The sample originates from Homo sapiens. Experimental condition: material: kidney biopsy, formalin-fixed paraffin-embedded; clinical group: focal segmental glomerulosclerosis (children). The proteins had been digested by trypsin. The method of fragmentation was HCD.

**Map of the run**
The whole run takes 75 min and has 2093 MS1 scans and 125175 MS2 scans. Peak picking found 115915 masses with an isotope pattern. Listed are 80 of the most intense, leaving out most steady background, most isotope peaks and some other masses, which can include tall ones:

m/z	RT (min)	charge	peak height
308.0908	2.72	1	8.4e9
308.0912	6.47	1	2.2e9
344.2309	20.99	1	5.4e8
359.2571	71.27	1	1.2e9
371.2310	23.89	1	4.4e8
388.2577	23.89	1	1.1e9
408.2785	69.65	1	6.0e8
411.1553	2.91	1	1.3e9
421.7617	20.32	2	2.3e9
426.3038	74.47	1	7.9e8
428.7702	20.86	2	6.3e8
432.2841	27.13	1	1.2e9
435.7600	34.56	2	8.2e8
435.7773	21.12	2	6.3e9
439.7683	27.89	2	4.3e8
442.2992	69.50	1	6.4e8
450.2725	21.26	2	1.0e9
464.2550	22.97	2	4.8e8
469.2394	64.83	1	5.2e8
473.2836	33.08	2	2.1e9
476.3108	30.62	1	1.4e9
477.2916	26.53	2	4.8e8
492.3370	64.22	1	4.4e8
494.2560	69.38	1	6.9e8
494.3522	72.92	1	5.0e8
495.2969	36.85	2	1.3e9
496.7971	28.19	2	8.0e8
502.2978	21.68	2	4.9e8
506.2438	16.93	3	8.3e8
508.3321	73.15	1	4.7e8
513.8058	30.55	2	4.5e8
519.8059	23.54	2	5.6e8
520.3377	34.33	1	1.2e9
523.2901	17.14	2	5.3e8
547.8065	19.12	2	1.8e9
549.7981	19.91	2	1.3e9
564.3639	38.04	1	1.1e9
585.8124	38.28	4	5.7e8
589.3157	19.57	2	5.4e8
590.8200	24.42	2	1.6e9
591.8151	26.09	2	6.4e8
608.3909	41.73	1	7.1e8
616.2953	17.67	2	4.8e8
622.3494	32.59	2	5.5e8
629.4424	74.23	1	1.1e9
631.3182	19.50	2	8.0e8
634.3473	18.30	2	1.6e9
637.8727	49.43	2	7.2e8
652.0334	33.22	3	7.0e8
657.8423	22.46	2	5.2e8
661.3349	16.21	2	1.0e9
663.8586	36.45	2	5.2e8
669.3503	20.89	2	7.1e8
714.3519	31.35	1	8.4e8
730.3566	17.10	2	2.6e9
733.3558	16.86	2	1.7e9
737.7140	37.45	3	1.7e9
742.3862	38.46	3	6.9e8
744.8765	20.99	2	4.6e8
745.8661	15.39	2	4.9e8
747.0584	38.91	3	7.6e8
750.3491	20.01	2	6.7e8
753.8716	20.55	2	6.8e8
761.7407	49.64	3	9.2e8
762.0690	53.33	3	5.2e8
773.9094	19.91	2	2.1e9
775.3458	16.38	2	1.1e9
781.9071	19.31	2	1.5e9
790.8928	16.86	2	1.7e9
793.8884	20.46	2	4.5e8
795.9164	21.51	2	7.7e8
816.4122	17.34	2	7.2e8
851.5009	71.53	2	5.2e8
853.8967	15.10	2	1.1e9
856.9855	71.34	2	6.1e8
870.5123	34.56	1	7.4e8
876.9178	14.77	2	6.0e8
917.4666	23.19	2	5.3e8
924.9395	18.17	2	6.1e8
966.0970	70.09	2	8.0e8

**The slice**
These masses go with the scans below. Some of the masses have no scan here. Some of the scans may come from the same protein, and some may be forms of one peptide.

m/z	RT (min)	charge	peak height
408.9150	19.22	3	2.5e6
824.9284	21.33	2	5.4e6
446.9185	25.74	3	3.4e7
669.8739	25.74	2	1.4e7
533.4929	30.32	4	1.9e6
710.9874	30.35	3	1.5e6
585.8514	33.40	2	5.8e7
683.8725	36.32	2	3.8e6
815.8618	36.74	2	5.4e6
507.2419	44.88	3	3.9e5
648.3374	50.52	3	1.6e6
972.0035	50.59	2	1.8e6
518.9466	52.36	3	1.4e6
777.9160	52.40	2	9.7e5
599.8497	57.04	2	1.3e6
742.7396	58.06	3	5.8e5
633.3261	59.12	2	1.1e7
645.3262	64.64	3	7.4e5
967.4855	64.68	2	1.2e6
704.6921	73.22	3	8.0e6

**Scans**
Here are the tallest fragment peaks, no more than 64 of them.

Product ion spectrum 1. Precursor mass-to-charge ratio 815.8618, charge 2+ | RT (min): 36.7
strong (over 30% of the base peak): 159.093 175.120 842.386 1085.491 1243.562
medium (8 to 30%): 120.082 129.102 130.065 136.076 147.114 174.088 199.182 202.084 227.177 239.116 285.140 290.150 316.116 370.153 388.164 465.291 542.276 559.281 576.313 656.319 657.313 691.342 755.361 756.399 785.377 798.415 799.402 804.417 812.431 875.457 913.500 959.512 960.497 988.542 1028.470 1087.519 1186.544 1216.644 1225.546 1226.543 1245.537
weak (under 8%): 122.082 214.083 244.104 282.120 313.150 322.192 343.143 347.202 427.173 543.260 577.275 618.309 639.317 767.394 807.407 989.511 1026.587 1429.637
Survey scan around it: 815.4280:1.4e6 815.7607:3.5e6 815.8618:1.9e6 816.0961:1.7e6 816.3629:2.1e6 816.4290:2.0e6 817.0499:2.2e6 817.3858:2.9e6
Assignment: NSWGTGWGENGYFR
Match probability: 0.99
Annotated peaks: {"120.082": "imm F", "136.076": "imm Y", "159.093": "imm W", "174.088": "a2", "175.120": "y1", "202.084": "b2", "322.192": "y2", "370.153": "b3-H2O", "388.164": "b3", "427.173": "b4-H2O", "542.276": "y4", "656.319": "y5", "842.386": "y7", "1028.470": "y8", "1085.491": "y9", "1186.544": "y10", "1225.546": "y11-H2O", "1226.543": "y11-NH3", "1243.562": "y11", "1429.637": "y12"}

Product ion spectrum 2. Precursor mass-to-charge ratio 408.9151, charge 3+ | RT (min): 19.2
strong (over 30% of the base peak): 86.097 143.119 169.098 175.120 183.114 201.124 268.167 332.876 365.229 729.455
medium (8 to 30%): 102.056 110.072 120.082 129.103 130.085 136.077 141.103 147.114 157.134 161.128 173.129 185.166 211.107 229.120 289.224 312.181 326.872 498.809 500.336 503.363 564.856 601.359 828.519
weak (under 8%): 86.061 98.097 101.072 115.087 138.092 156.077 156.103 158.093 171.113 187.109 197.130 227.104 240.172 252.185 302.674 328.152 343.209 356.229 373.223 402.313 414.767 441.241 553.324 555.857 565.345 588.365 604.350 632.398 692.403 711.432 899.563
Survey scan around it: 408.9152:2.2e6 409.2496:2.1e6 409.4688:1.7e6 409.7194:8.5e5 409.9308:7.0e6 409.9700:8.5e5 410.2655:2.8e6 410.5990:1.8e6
Assignment: EVPAVPETLK(+14.02)K
Match probability: 0.90
Annotated peaks: {"86.097": "imm L/I", "102.056": "a1", "129.103": "y1-H2O", "130.085": "y1-NH3", "141.103": "int PA-CO", "143.119": "int AV-CO", "147.114": "y1", "169.098": "int PA", "171.113": "int AV", "197.130": "int VP", "201.124": "a2", "211.107": "b2-H2O", "227.104": "int PE", "229.120": "b2", "252.185": "y4 2+", "268.167": "int VPA", "289.224": "y2", "328.152": "int PET", "332.876": "y9 3+", "356.229": "y6-H2O 2+", "365.229": "y6 2+", "402.313": "y3", "414.767": "y7 2+", "498.809": "y9 2+", "503.363": "y4", "632.398": "y5", "711.432": "y6-H2O", "729.455": "y6", "828.519": "y7", "899.563": "y8"}

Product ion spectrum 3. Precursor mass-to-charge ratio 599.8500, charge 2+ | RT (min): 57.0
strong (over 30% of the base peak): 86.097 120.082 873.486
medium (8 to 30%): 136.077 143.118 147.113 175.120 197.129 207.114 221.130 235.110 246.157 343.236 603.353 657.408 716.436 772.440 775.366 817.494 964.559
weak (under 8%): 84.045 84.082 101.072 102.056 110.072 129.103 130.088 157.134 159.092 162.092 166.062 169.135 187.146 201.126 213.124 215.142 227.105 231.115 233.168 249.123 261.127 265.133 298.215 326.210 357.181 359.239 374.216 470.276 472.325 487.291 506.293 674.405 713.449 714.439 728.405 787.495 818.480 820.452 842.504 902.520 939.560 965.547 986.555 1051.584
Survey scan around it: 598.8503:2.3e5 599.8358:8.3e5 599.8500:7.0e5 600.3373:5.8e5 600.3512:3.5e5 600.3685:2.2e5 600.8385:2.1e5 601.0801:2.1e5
Assignment: (+27.99)-IALTDNALIAR
Match probability: 0.85
Annotated peaks: {"86.097": "imm L/I", "175.120": "y1", "213.124": "b2", "246.157": "y2", "298.215": "a3", "326.210": "b3", "359.239": "y3", "472.325": "y4", "657.408": "y6", "772.440": "y7", "873.486": "y8", "986.555": "y9"}

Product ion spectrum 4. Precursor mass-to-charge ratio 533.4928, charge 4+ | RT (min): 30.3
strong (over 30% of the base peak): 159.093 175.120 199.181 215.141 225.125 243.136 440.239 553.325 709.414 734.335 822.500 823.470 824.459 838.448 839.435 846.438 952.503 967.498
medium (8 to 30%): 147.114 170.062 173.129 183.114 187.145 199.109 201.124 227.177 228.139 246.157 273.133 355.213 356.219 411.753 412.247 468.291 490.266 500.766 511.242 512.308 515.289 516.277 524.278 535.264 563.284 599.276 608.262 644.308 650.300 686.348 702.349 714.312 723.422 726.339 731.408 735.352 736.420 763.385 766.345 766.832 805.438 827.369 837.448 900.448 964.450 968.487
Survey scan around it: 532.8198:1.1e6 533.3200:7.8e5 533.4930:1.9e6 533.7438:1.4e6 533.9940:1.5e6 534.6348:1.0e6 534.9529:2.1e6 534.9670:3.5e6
Assignment: LNWGEPM(+15.99)HWHLDM(+15.99)YNR
Match probability: 0.90
Annotated peaks: {"159.093": "imm W", "175.120": "y1", "228.139": "b2", "535.264": "y4-CH4SO", "734.335": "y11-CH4SO 2+", "766.345": "y11 2+", "766.832": "b12 2+", "827.369": "y6", "964.450": "y7"}

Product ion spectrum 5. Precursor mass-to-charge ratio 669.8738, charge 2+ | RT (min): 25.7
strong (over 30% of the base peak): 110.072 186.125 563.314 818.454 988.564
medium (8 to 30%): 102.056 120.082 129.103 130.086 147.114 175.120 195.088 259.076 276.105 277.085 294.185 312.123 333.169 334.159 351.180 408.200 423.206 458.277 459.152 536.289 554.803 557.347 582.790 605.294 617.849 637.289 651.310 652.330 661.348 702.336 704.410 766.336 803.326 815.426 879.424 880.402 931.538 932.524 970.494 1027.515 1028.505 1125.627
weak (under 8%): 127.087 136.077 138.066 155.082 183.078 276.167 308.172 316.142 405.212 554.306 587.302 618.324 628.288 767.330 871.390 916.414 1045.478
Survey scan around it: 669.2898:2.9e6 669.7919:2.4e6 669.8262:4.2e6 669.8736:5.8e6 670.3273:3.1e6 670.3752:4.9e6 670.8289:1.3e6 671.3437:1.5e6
Assignment: NVHGINFVSPVR
Match probability: 0.99
Annotated peaks: {"110.072": "imm H", "120.082": "imm F", "175.120": "y1", "186.125": "a2", "195.088": "int HG", "308.172": "int HGI", "333.169": "b3-H2O", "334.159": "b3-NH3", "351.180": "b3", "408.200": "b4", "458.277": "y4", "554.306": "y10-H2O 2+", "554.803": "y10-NH3 2+", "557.347": "y5", "563.314": "y10 2+", "661.348": "precursor-NH3 2+", "704.410": "y6", "818.454": "y7", "931.538": "y8", "988.564": "y9", "1125.627": "y10"}

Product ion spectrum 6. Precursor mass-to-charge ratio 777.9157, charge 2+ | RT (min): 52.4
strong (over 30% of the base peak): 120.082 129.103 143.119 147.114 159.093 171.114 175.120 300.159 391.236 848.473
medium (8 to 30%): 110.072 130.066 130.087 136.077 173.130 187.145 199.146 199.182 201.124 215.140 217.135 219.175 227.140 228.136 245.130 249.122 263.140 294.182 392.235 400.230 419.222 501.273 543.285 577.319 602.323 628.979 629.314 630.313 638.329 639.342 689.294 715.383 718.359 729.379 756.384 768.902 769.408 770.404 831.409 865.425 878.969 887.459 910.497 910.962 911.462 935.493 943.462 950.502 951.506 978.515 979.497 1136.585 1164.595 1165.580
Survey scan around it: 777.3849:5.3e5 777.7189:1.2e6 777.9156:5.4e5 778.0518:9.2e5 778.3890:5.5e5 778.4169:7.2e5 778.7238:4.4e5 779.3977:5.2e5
Assignment: FK(+14.02)EANNFLWPFK
Match probability: 0.65
Lower-ranked matches: FKE(+14.02)ANNFLWPFK (confidence 0.20)
The site of the modification is ambiguous.
Annotated peaks (top candidate): {"120.082": "imm F", "129.103": "y1-H2O", "130.087": "y1-NH3", "147.114": "y1", "159.093": "imm W", "294.182": "y2", "391.236": "y3", "419.222": "b3", "577.319": "y4", "718.359": "b6", "768.902": "precursor-H2O 2+", "769.408": "precursor-NH3 2+", "865.425": "b7", "951.506": "y7", "978.515": "b8", "1136.585": "y9", "1164.595": "b9"}

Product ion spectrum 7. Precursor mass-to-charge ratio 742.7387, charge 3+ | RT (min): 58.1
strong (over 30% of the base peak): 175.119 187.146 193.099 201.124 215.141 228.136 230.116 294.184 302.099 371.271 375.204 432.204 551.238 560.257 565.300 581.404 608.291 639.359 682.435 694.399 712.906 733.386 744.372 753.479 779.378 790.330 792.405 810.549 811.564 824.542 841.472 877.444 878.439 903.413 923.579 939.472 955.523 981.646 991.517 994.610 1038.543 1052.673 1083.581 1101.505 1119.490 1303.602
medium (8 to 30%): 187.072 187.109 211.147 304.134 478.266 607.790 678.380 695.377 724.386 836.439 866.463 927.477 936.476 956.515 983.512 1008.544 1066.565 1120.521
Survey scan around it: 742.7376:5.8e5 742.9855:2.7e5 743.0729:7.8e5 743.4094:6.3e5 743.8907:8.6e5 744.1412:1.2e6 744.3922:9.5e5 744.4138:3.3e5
Assignment: RGTDEC(+57.02)AIESIAVAATPIPK(+14.02)L
Match probability: 0.40
Annotated peaks: {"371.271": "y3", "551.238": "b10-H2O 2+", "581.404": "y5", "607.790": "b11-H2O 2+", "608.291": "b11-H2O 2+ 13C", "753.479": "y7", "790.330": "b7", "824.542": "y8", "903.413": "b8", "923.579": "y9", "956.515": "y18 2+", "994.610": "y10", "1119.490": "b10", "1303.602": "b12"}

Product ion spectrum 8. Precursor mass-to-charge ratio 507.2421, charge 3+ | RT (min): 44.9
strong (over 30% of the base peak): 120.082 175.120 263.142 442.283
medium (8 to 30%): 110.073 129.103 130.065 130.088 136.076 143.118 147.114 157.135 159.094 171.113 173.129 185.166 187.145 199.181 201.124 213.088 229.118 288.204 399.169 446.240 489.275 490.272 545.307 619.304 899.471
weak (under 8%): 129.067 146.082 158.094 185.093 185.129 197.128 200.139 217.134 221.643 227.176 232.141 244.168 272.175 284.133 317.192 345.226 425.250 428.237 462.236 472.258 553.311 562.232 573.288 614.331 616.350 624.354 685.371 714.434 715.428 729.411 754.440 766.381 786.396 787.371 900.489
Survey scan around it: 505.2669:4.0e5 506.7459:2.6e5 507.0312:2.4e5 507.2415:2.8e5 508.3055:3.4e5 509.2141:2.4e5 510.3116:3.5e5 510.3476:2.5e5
Assignment: DPWYSWDQPGLR
Match probability: 0.99
Annotated peaks: {"136.076": "imm Y", "158.094": "y1-NH3", "159.094": "imm W", "175.120": "y1", "185.093": "a2", "213.088": "b2", "221.643": "y4 2+", "288.204": "y2", "345.226": "y3", "399.169": "b3", "425.250": "y4-NH3", "442.283": "y4", "553.311": "y5-NH3", "562.232": "b4", "685.371": "y6"}

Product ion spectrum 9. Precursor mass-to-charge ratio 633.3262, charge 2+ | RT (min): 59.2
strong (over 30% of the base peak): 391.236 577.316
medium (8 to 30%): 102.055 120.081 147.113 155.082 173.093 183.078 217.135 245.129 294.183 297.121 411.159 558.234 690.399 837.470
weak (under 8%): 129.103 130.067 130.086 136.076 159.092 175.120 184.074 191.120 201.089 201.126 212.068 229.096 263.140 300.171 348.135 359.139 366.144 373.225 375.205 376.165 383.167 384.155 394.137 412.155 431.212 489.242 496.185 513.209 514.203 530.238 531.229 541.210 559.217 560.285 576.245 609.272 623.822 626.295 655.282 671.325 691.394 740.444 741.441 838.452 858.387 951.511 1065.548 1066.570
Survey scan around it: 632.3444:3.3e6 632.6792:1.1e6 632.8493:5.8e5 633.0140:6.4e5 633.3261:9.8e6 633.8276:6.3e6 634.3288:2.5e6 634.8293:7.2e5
Assignment: EANNFLWPFK
Match probability: 0.99
Annotated peaks: {"102.055": "a1", "120.081": "imm F", "129.103": "y1-H2O", "130.086": "y1-NH3", "147.113": "y1", "159.092": "imm W", "173.093": "a2", "183.078": "b2-H2O", "201.089": "b2", "217.135": "int PF-CO", "229.096": "int NN", "245.129": "int PF", "294.183": "y2", "297.121": "b3-H2O", "300.171": "int LW", "373.225": "y3-H2O", "375.205": "int NFL", "376.165": "int NNF", "391.236": "y3", "411.159": "b4-H2O", "431.212": "int WPF", "558.234": "b5-H2O", "559.217": "b5-NH3", "560.285": "y4-NH3", "576.245": "b5", "577.316": "y4", "671.325": "b6-H2O", "690.399": "y5", "837.470": "y6", "858.387": "b7-NH3", "951.511": "y7", "1065.548": "y8"}

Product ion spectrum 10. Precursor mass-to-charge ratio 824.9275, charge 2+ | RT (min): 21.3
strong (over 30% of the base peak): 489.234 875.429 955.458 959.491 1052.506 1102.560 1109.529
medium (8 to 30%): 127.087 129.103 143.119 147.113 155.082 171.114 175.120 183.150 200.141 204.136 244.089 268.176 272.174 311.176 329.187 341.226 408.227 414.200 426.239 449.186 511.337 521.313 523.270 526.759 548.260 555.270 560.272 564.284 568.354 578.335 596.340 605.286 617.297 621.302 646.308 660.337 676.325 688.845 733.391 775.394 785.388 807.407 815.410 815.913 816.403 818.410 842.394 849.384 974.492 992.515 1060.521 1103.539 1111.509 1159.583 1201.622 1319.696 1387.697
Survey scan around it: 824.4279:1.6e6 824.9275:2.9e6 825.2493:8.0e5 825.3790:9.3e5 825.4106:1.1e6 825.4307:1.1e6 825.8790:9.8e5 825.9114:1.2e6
Assignment: KAEPYETSQGKGTPR
Match probability: 0.90
Annotated peaks: {"175.120": "y1", "200.141": "b2", "272.174": "y2", "311.176": "b3-H2O", "329.187": "b3", "408.227": "b4-H2O", "426.239": "b4", "815.913": "precursor-H2O 2+", "816.403": "precursor-NH3 2+"}

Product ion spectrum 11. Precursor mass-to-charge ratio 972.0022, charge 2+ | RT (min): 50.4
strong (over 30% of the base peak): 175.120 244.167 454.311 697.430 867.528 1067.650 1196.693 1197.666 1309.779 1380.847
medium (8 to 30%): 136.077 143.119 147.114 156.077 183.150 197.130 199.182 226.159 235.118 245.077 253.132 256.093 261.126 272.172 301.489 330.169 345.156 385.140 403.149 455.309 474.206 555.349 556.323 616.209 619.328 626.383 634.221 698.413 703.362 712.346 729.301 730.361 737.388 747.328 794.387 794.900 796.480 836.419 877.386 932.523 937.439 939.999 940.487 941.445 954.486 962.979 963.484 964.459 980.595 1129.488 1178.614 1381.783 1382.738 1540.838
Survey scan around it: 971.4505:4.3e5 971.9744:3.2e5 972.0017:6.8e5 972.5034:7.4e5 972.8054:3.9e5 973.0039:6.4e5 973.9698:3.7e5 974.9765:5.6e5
Assignment: GTDEC(+57.02)AIESIAVAATPIPK
Match probability: 0.99
Annotated peaks: {"147.114": "y1", "244.167": "y2", "245.077": "int DE", "256.093": "b3-H2O", "330.169": "int IES", "385.140": "b4-H2O", "403.149": "b4", "454.311": "y4", "474.206": "int EC(+57.02)AI", "555.349": "y5", "616.209": "b6-H2O", "626.383": "y6", "634.221": "b6", "697.430": "y7", "729.301": "b7-H2O", "796.480": "y8", "867.528": "y9", "962.979": "precursor-H2O 2+", "963.484": "precursor-NH3 2+", "980.595": "y10", "1067.650": "y11", "1129.488": "b11-H2O", "1196.693": "y12", "1309.779": "y13", "1540.838": "y15"}

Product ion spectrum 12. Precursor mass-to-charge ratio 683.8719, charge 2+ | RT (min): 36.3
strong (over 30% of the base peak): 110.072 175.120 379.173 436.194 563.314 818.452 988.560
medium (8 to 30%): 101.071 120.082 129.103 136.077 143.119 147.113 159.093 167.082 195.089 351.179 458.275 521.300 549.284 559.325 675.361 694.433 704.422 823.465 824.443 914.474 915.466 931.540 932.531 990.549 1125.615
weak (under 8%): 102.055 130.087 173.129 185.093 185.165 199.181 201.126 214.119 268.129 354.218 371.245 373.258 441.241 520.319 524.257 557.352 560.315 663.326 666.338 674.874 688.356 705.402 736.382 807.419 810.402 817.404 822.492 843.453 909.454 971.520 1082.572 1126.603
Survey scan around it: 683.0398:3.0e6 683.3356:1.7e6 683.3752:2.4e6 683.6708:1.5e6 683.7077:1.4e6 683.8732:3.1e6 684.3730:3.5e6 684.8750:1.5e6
Against scan 5, this peptide measures about 28.00 Da heavier. Recurring here: scan 5's y1, y4, y6, y7, y8, y9, y10 and y10 2+. Shifted by that mass: that scan's b3 to 379.173, b4 to 436.194.
Assignment: (+27.99)-NVHGINFVSPVR
Match probability: 0.85
Annotated peaks: {"110.072": "imm H", "120.082": "imm F", "167.082": "int SP-H2O", "175.120": "y1", "185.093": "int SP", "195.089": "int HG", "214.119": "a2", "351.179": "a3", "354.218": "y3-NH3", "371.245": "y3", "379.173": "b3", "436.194": "b4", "441.241": "y4-NH3", "458.275": "y4", "549.284": "b5", "563.314": "y10 2+", "663.326": "b6", "675.361": "precursor-NH3 2+", "704.422": "y6", "810.402": "b7", "818.452": "y7", "909.454": "b8", "931.540": "y8", "971.520": "y9-NH3", "988.560": "y9", "1125.615": "y10"}

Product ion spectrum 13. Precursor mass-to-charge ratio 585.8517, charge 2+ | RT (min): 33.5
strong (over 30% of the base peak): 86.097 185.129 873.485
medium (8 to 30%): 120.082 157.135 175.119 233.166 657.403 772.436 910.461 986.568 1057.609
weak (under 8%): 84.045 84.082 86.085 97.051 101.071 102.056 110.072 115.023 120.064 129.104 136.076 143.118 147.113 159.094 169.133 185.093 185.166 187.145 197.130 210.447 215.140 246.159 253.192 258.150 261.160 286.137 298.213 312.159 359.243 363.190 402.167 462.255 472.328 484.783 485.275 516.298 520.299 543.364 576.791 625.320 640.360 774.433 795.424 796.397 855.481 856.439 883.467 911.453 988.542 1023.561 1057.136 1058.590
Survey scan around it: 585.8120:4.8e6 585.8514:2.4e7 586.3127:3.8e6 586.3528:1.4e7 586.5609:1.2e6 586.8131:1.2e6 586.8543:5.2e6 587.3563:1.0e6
Against scan 3, this peptide measures about 28.00 Da lighter. Recurring here: scan 3's y1, y2, y3, y4, y6, y7, y8 and y9. Shifted by that mass: that scan's b2 to 185.129, b3 to 298.213.
Assignment: IALTDNALIAR
Match probability: 0.99
Annotated peaks: {"86.097": "imm L/I", "157.135": "a2", "175.119": "y1", "185.129": "b2", "187.145": "int LT-CO", "197.130": "int LT-H2O", "215.140": "int LT", "246.159": "y2", "298.213": "b3", "359.243": "y3", "402.167": "int TDNA", "472.328": "y4", "484.783": "y9-H2O 2+", "485.275": "y9-NH3 2+", "520.299": "y10-H2O 2+", "543.364": "y5", "657.403": "y6", "772.436": "y7", "795.424": "b8-NH3", "855.481": "y8-H2O", "873.485": "y8", "986.568": "y9", "1057.609": "y10"}

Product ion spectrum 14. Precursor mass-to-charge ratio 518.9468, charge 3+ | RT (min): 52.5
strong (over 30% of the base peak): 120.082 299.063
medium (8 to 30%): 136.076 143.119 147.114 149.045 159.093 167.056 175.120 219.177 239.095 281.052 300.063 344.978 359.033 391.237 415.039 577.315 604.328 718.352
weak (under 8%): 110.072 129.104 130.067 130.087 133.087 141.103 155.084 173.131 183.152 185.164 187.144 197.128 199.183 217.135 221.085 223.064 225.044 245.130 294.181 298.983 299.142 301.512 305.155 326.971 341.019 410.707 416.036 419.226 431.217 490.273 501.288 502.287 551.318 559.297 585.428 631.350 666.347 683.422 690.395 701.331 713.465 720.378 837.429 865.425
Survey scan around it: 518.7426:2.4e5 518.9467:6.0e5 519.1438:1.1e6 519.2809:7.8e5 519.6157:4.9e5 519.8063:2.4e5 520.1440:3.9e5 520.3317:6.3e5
Against scan 9, the neutral mass is about 289.18 Da heavier. Shared peaks include that scan's y1, y2, y3, y4 and y5. Moved by the same mass: scan 9's b2 to 490.273 (b4 here), b5 to 865.425 (b7 here).
Assignment: FK(+14.02)EANNFLWPFK
Match probability: 0.65
Lower-ranked matches: FKE(+14.02)ANNFLWPFK (confidence 0.25)
The site of the modification is ambiguous.
Annotated peaks (top candidate): {"120.082": "imm F", "129.104": "y1-H2O", "130.087": "y1-NH3", "147.114": "y1", "159.093": "imm W", "294.181": "y2", "391.237": "y3", "419.226": "b3", "490.273": "b4", "577.315": "y4", "690.395": "y5", "701.331": "b6-NH3", "718.352": "b6", "837.429": "a7", "865.425": "b7"}

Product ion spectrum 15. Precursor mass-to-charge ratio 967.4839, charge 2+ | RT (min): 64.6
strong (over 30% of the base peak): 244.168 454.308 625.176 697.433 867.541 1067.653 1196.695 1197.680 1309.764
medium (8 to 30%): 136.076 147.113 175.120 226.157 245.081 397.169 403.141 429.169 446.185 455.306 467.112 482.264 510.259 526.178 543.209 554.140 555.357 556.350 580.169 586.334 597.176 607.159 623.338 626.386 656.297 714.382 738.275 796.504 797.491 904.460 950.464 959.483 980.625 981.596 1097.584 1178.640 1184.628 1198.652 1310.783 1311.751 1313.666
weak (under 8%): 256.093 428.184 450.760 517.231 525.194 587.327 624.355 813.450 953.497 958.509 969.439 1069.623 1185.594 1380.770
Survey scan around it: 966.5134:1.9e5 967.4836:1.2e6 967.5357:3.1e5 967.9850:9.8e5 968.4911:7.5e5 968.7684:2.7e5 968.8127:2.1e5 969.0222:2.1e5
Compared with scan 11, the neutral mass is about 9.04 Da lighter. The peaks in common include that scan's y4, y5, y6, y7, y9, y11, y12 and y13. Shifted by that mass: that scan's b6 to 625.176.
Assignment: GTDEC(+47.98)AIESIAVAATPIPK
Match probability: 0.90
Annotated peaks: {"147.113": "y1", "226.157": "y2-H2O", "244.168": "y2", "245.081": "int DE", "256.093": "b3-H2O", "403.141": "b4", "454.308": "y4", "467.112": "int DEC(+47.98)A", "554.140": "b5", "555.357": "y5", "607.159": "b6-H2O", "625.176": "b6", "626.386": "y6", "697.433": "y7", "738.275": "b7", "796.504": "y8", "867.541": "y9", "980.625": "y10", "1067.653": "y11", "1196.695": "y12", "1309.764": "y13"}

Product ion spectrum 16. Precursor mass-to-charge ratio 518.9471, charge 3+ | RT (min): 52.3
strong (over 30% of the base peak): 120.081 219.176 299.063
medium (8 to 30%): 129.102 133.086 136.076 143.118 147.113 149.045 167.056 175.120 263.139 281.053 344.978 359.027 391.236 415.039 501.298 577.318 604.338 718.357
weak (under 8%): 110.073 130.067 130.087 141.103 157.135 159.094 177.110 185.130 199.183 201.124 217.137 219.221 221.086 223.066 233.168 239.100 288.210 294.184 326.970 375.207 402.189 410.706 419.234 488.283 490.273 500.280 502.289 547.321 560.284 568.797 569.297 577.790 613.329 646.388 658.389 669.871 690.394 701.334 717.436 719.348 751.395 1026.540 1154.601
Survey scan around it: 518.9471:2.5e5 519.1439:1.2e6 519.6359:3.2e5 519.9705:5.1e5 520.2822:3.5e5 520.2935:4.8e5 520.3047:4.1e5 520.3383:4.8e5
Against scan 9, the neutral mass is about 289.18 Da heavier. Shared peaks include that scan's y1, y2, y3, y4 and y5. Shifted by that mass: scan 9's b2 to 490.273 (b4 here).
Assignment: FK(+14.02)EANNFLWPFK
Match probability: 0.65
Lower-ranked matches: FKE(+14.02)ANNFLWPFK (confidence 0.25)
The site of the modification is ambiguous.
Annotated peaks (top candidate): {"120.081": "imm F", "129.102": "y1-H2O", "130.087": "y1-NH3", "147.113": "y1", "159.094": "imm W", "294.184": "y2", "375.207": "int NFL", "391.236": "y3", "419.234": "b3", "490.273": "b4", "560.284": "y4-NH3", "568.797": "y9 2+", "577.318": "y4", "690.394": "y5", "701.334": "b6-NH3", "718.357": "b6"}

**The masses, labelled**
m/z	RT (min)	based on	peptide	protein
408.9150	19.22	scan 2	EVPAVPETLK(+14.02)K	RPL7
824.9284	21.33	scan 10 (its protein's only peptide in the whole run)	KAEPYETSQGKGTPR	TLK2 (rests on one peptide)
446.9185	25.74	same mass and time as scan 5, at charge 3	NVHGINFVSPVR	CTSC
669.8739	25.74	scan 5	NVHGINFVSPVR	CTSC
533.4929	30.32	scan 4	LNWGEPM(+15.99)HWHLDM(+15.99)YNR	NDUFB8
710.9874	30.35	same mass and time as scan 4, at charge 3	LNWGEPM(+15.99)HWHLDM(+15.99)YNR	NDUFB8
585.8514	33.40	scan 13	IALTDNALIAR	RPL7
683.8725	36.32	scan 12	(+27.99)-NVHGINFVSPVR	CTSC
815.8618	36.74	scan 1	NSWGTGWGENGYFR	CTSC
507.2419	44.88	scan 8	DPWYSWDQPGLR	NDUFB8
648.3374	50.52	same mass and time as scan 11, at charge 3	GTDEC(+57.02)AIESIAVAATPIPK	CTSC
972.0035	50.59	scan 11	GTDEC(+57.02)AIESIAVAATPIPK	CTSC
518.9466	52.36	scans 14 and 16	FK(+14.02)EANNFLWPFK (site uncertain)	RPL7
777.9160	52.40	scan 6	FK(+14.02)EANNFLWPFK (site uncertain)	RPL7
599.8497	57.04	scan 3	(+27.99)-IALTDNALIAR	RPL7
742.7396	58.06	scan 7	RGTDEC(+57.02)AIESIAVAATPIPK(+14.02)L (only a guess)	CTSC, if the peptide is right
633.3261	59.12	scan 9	EANNFLWPFK	RPL7
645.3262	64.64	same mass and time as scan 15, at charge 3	GTDEC(+47.98)AIESIAVAATPIPK	CTSC
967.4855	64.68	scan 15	GTDEC(+47.98)AIESIAVAATPIPK	CTSC
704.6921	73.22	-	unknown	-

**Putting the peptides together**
- Scans 1, 5, 11, 12 and 15: 3 peptides of Dipeptidyl peptidase 1 (CTSC, P53634). These scans cover residues 239-250, 427-440 and 444-462 of its 463 residues. Scan 7 may belong here too.
- Scans 2, 3, 6, 9, 13, 14 and 16: 4 peptides of Large ribosomal subunit protein uL30 (RPL7, P18124). These scans cover residues 10-20, 167-177 and 201-212 of its 248 residues.
- Scans 4 and 8: 2 peptides of NADH dehydrogenase [ubiquinone] 1 beta subcomplex subunit 8, mitochondrial (NDUFB8, O95169). These scans cover residues 87-114 of its 186 residues.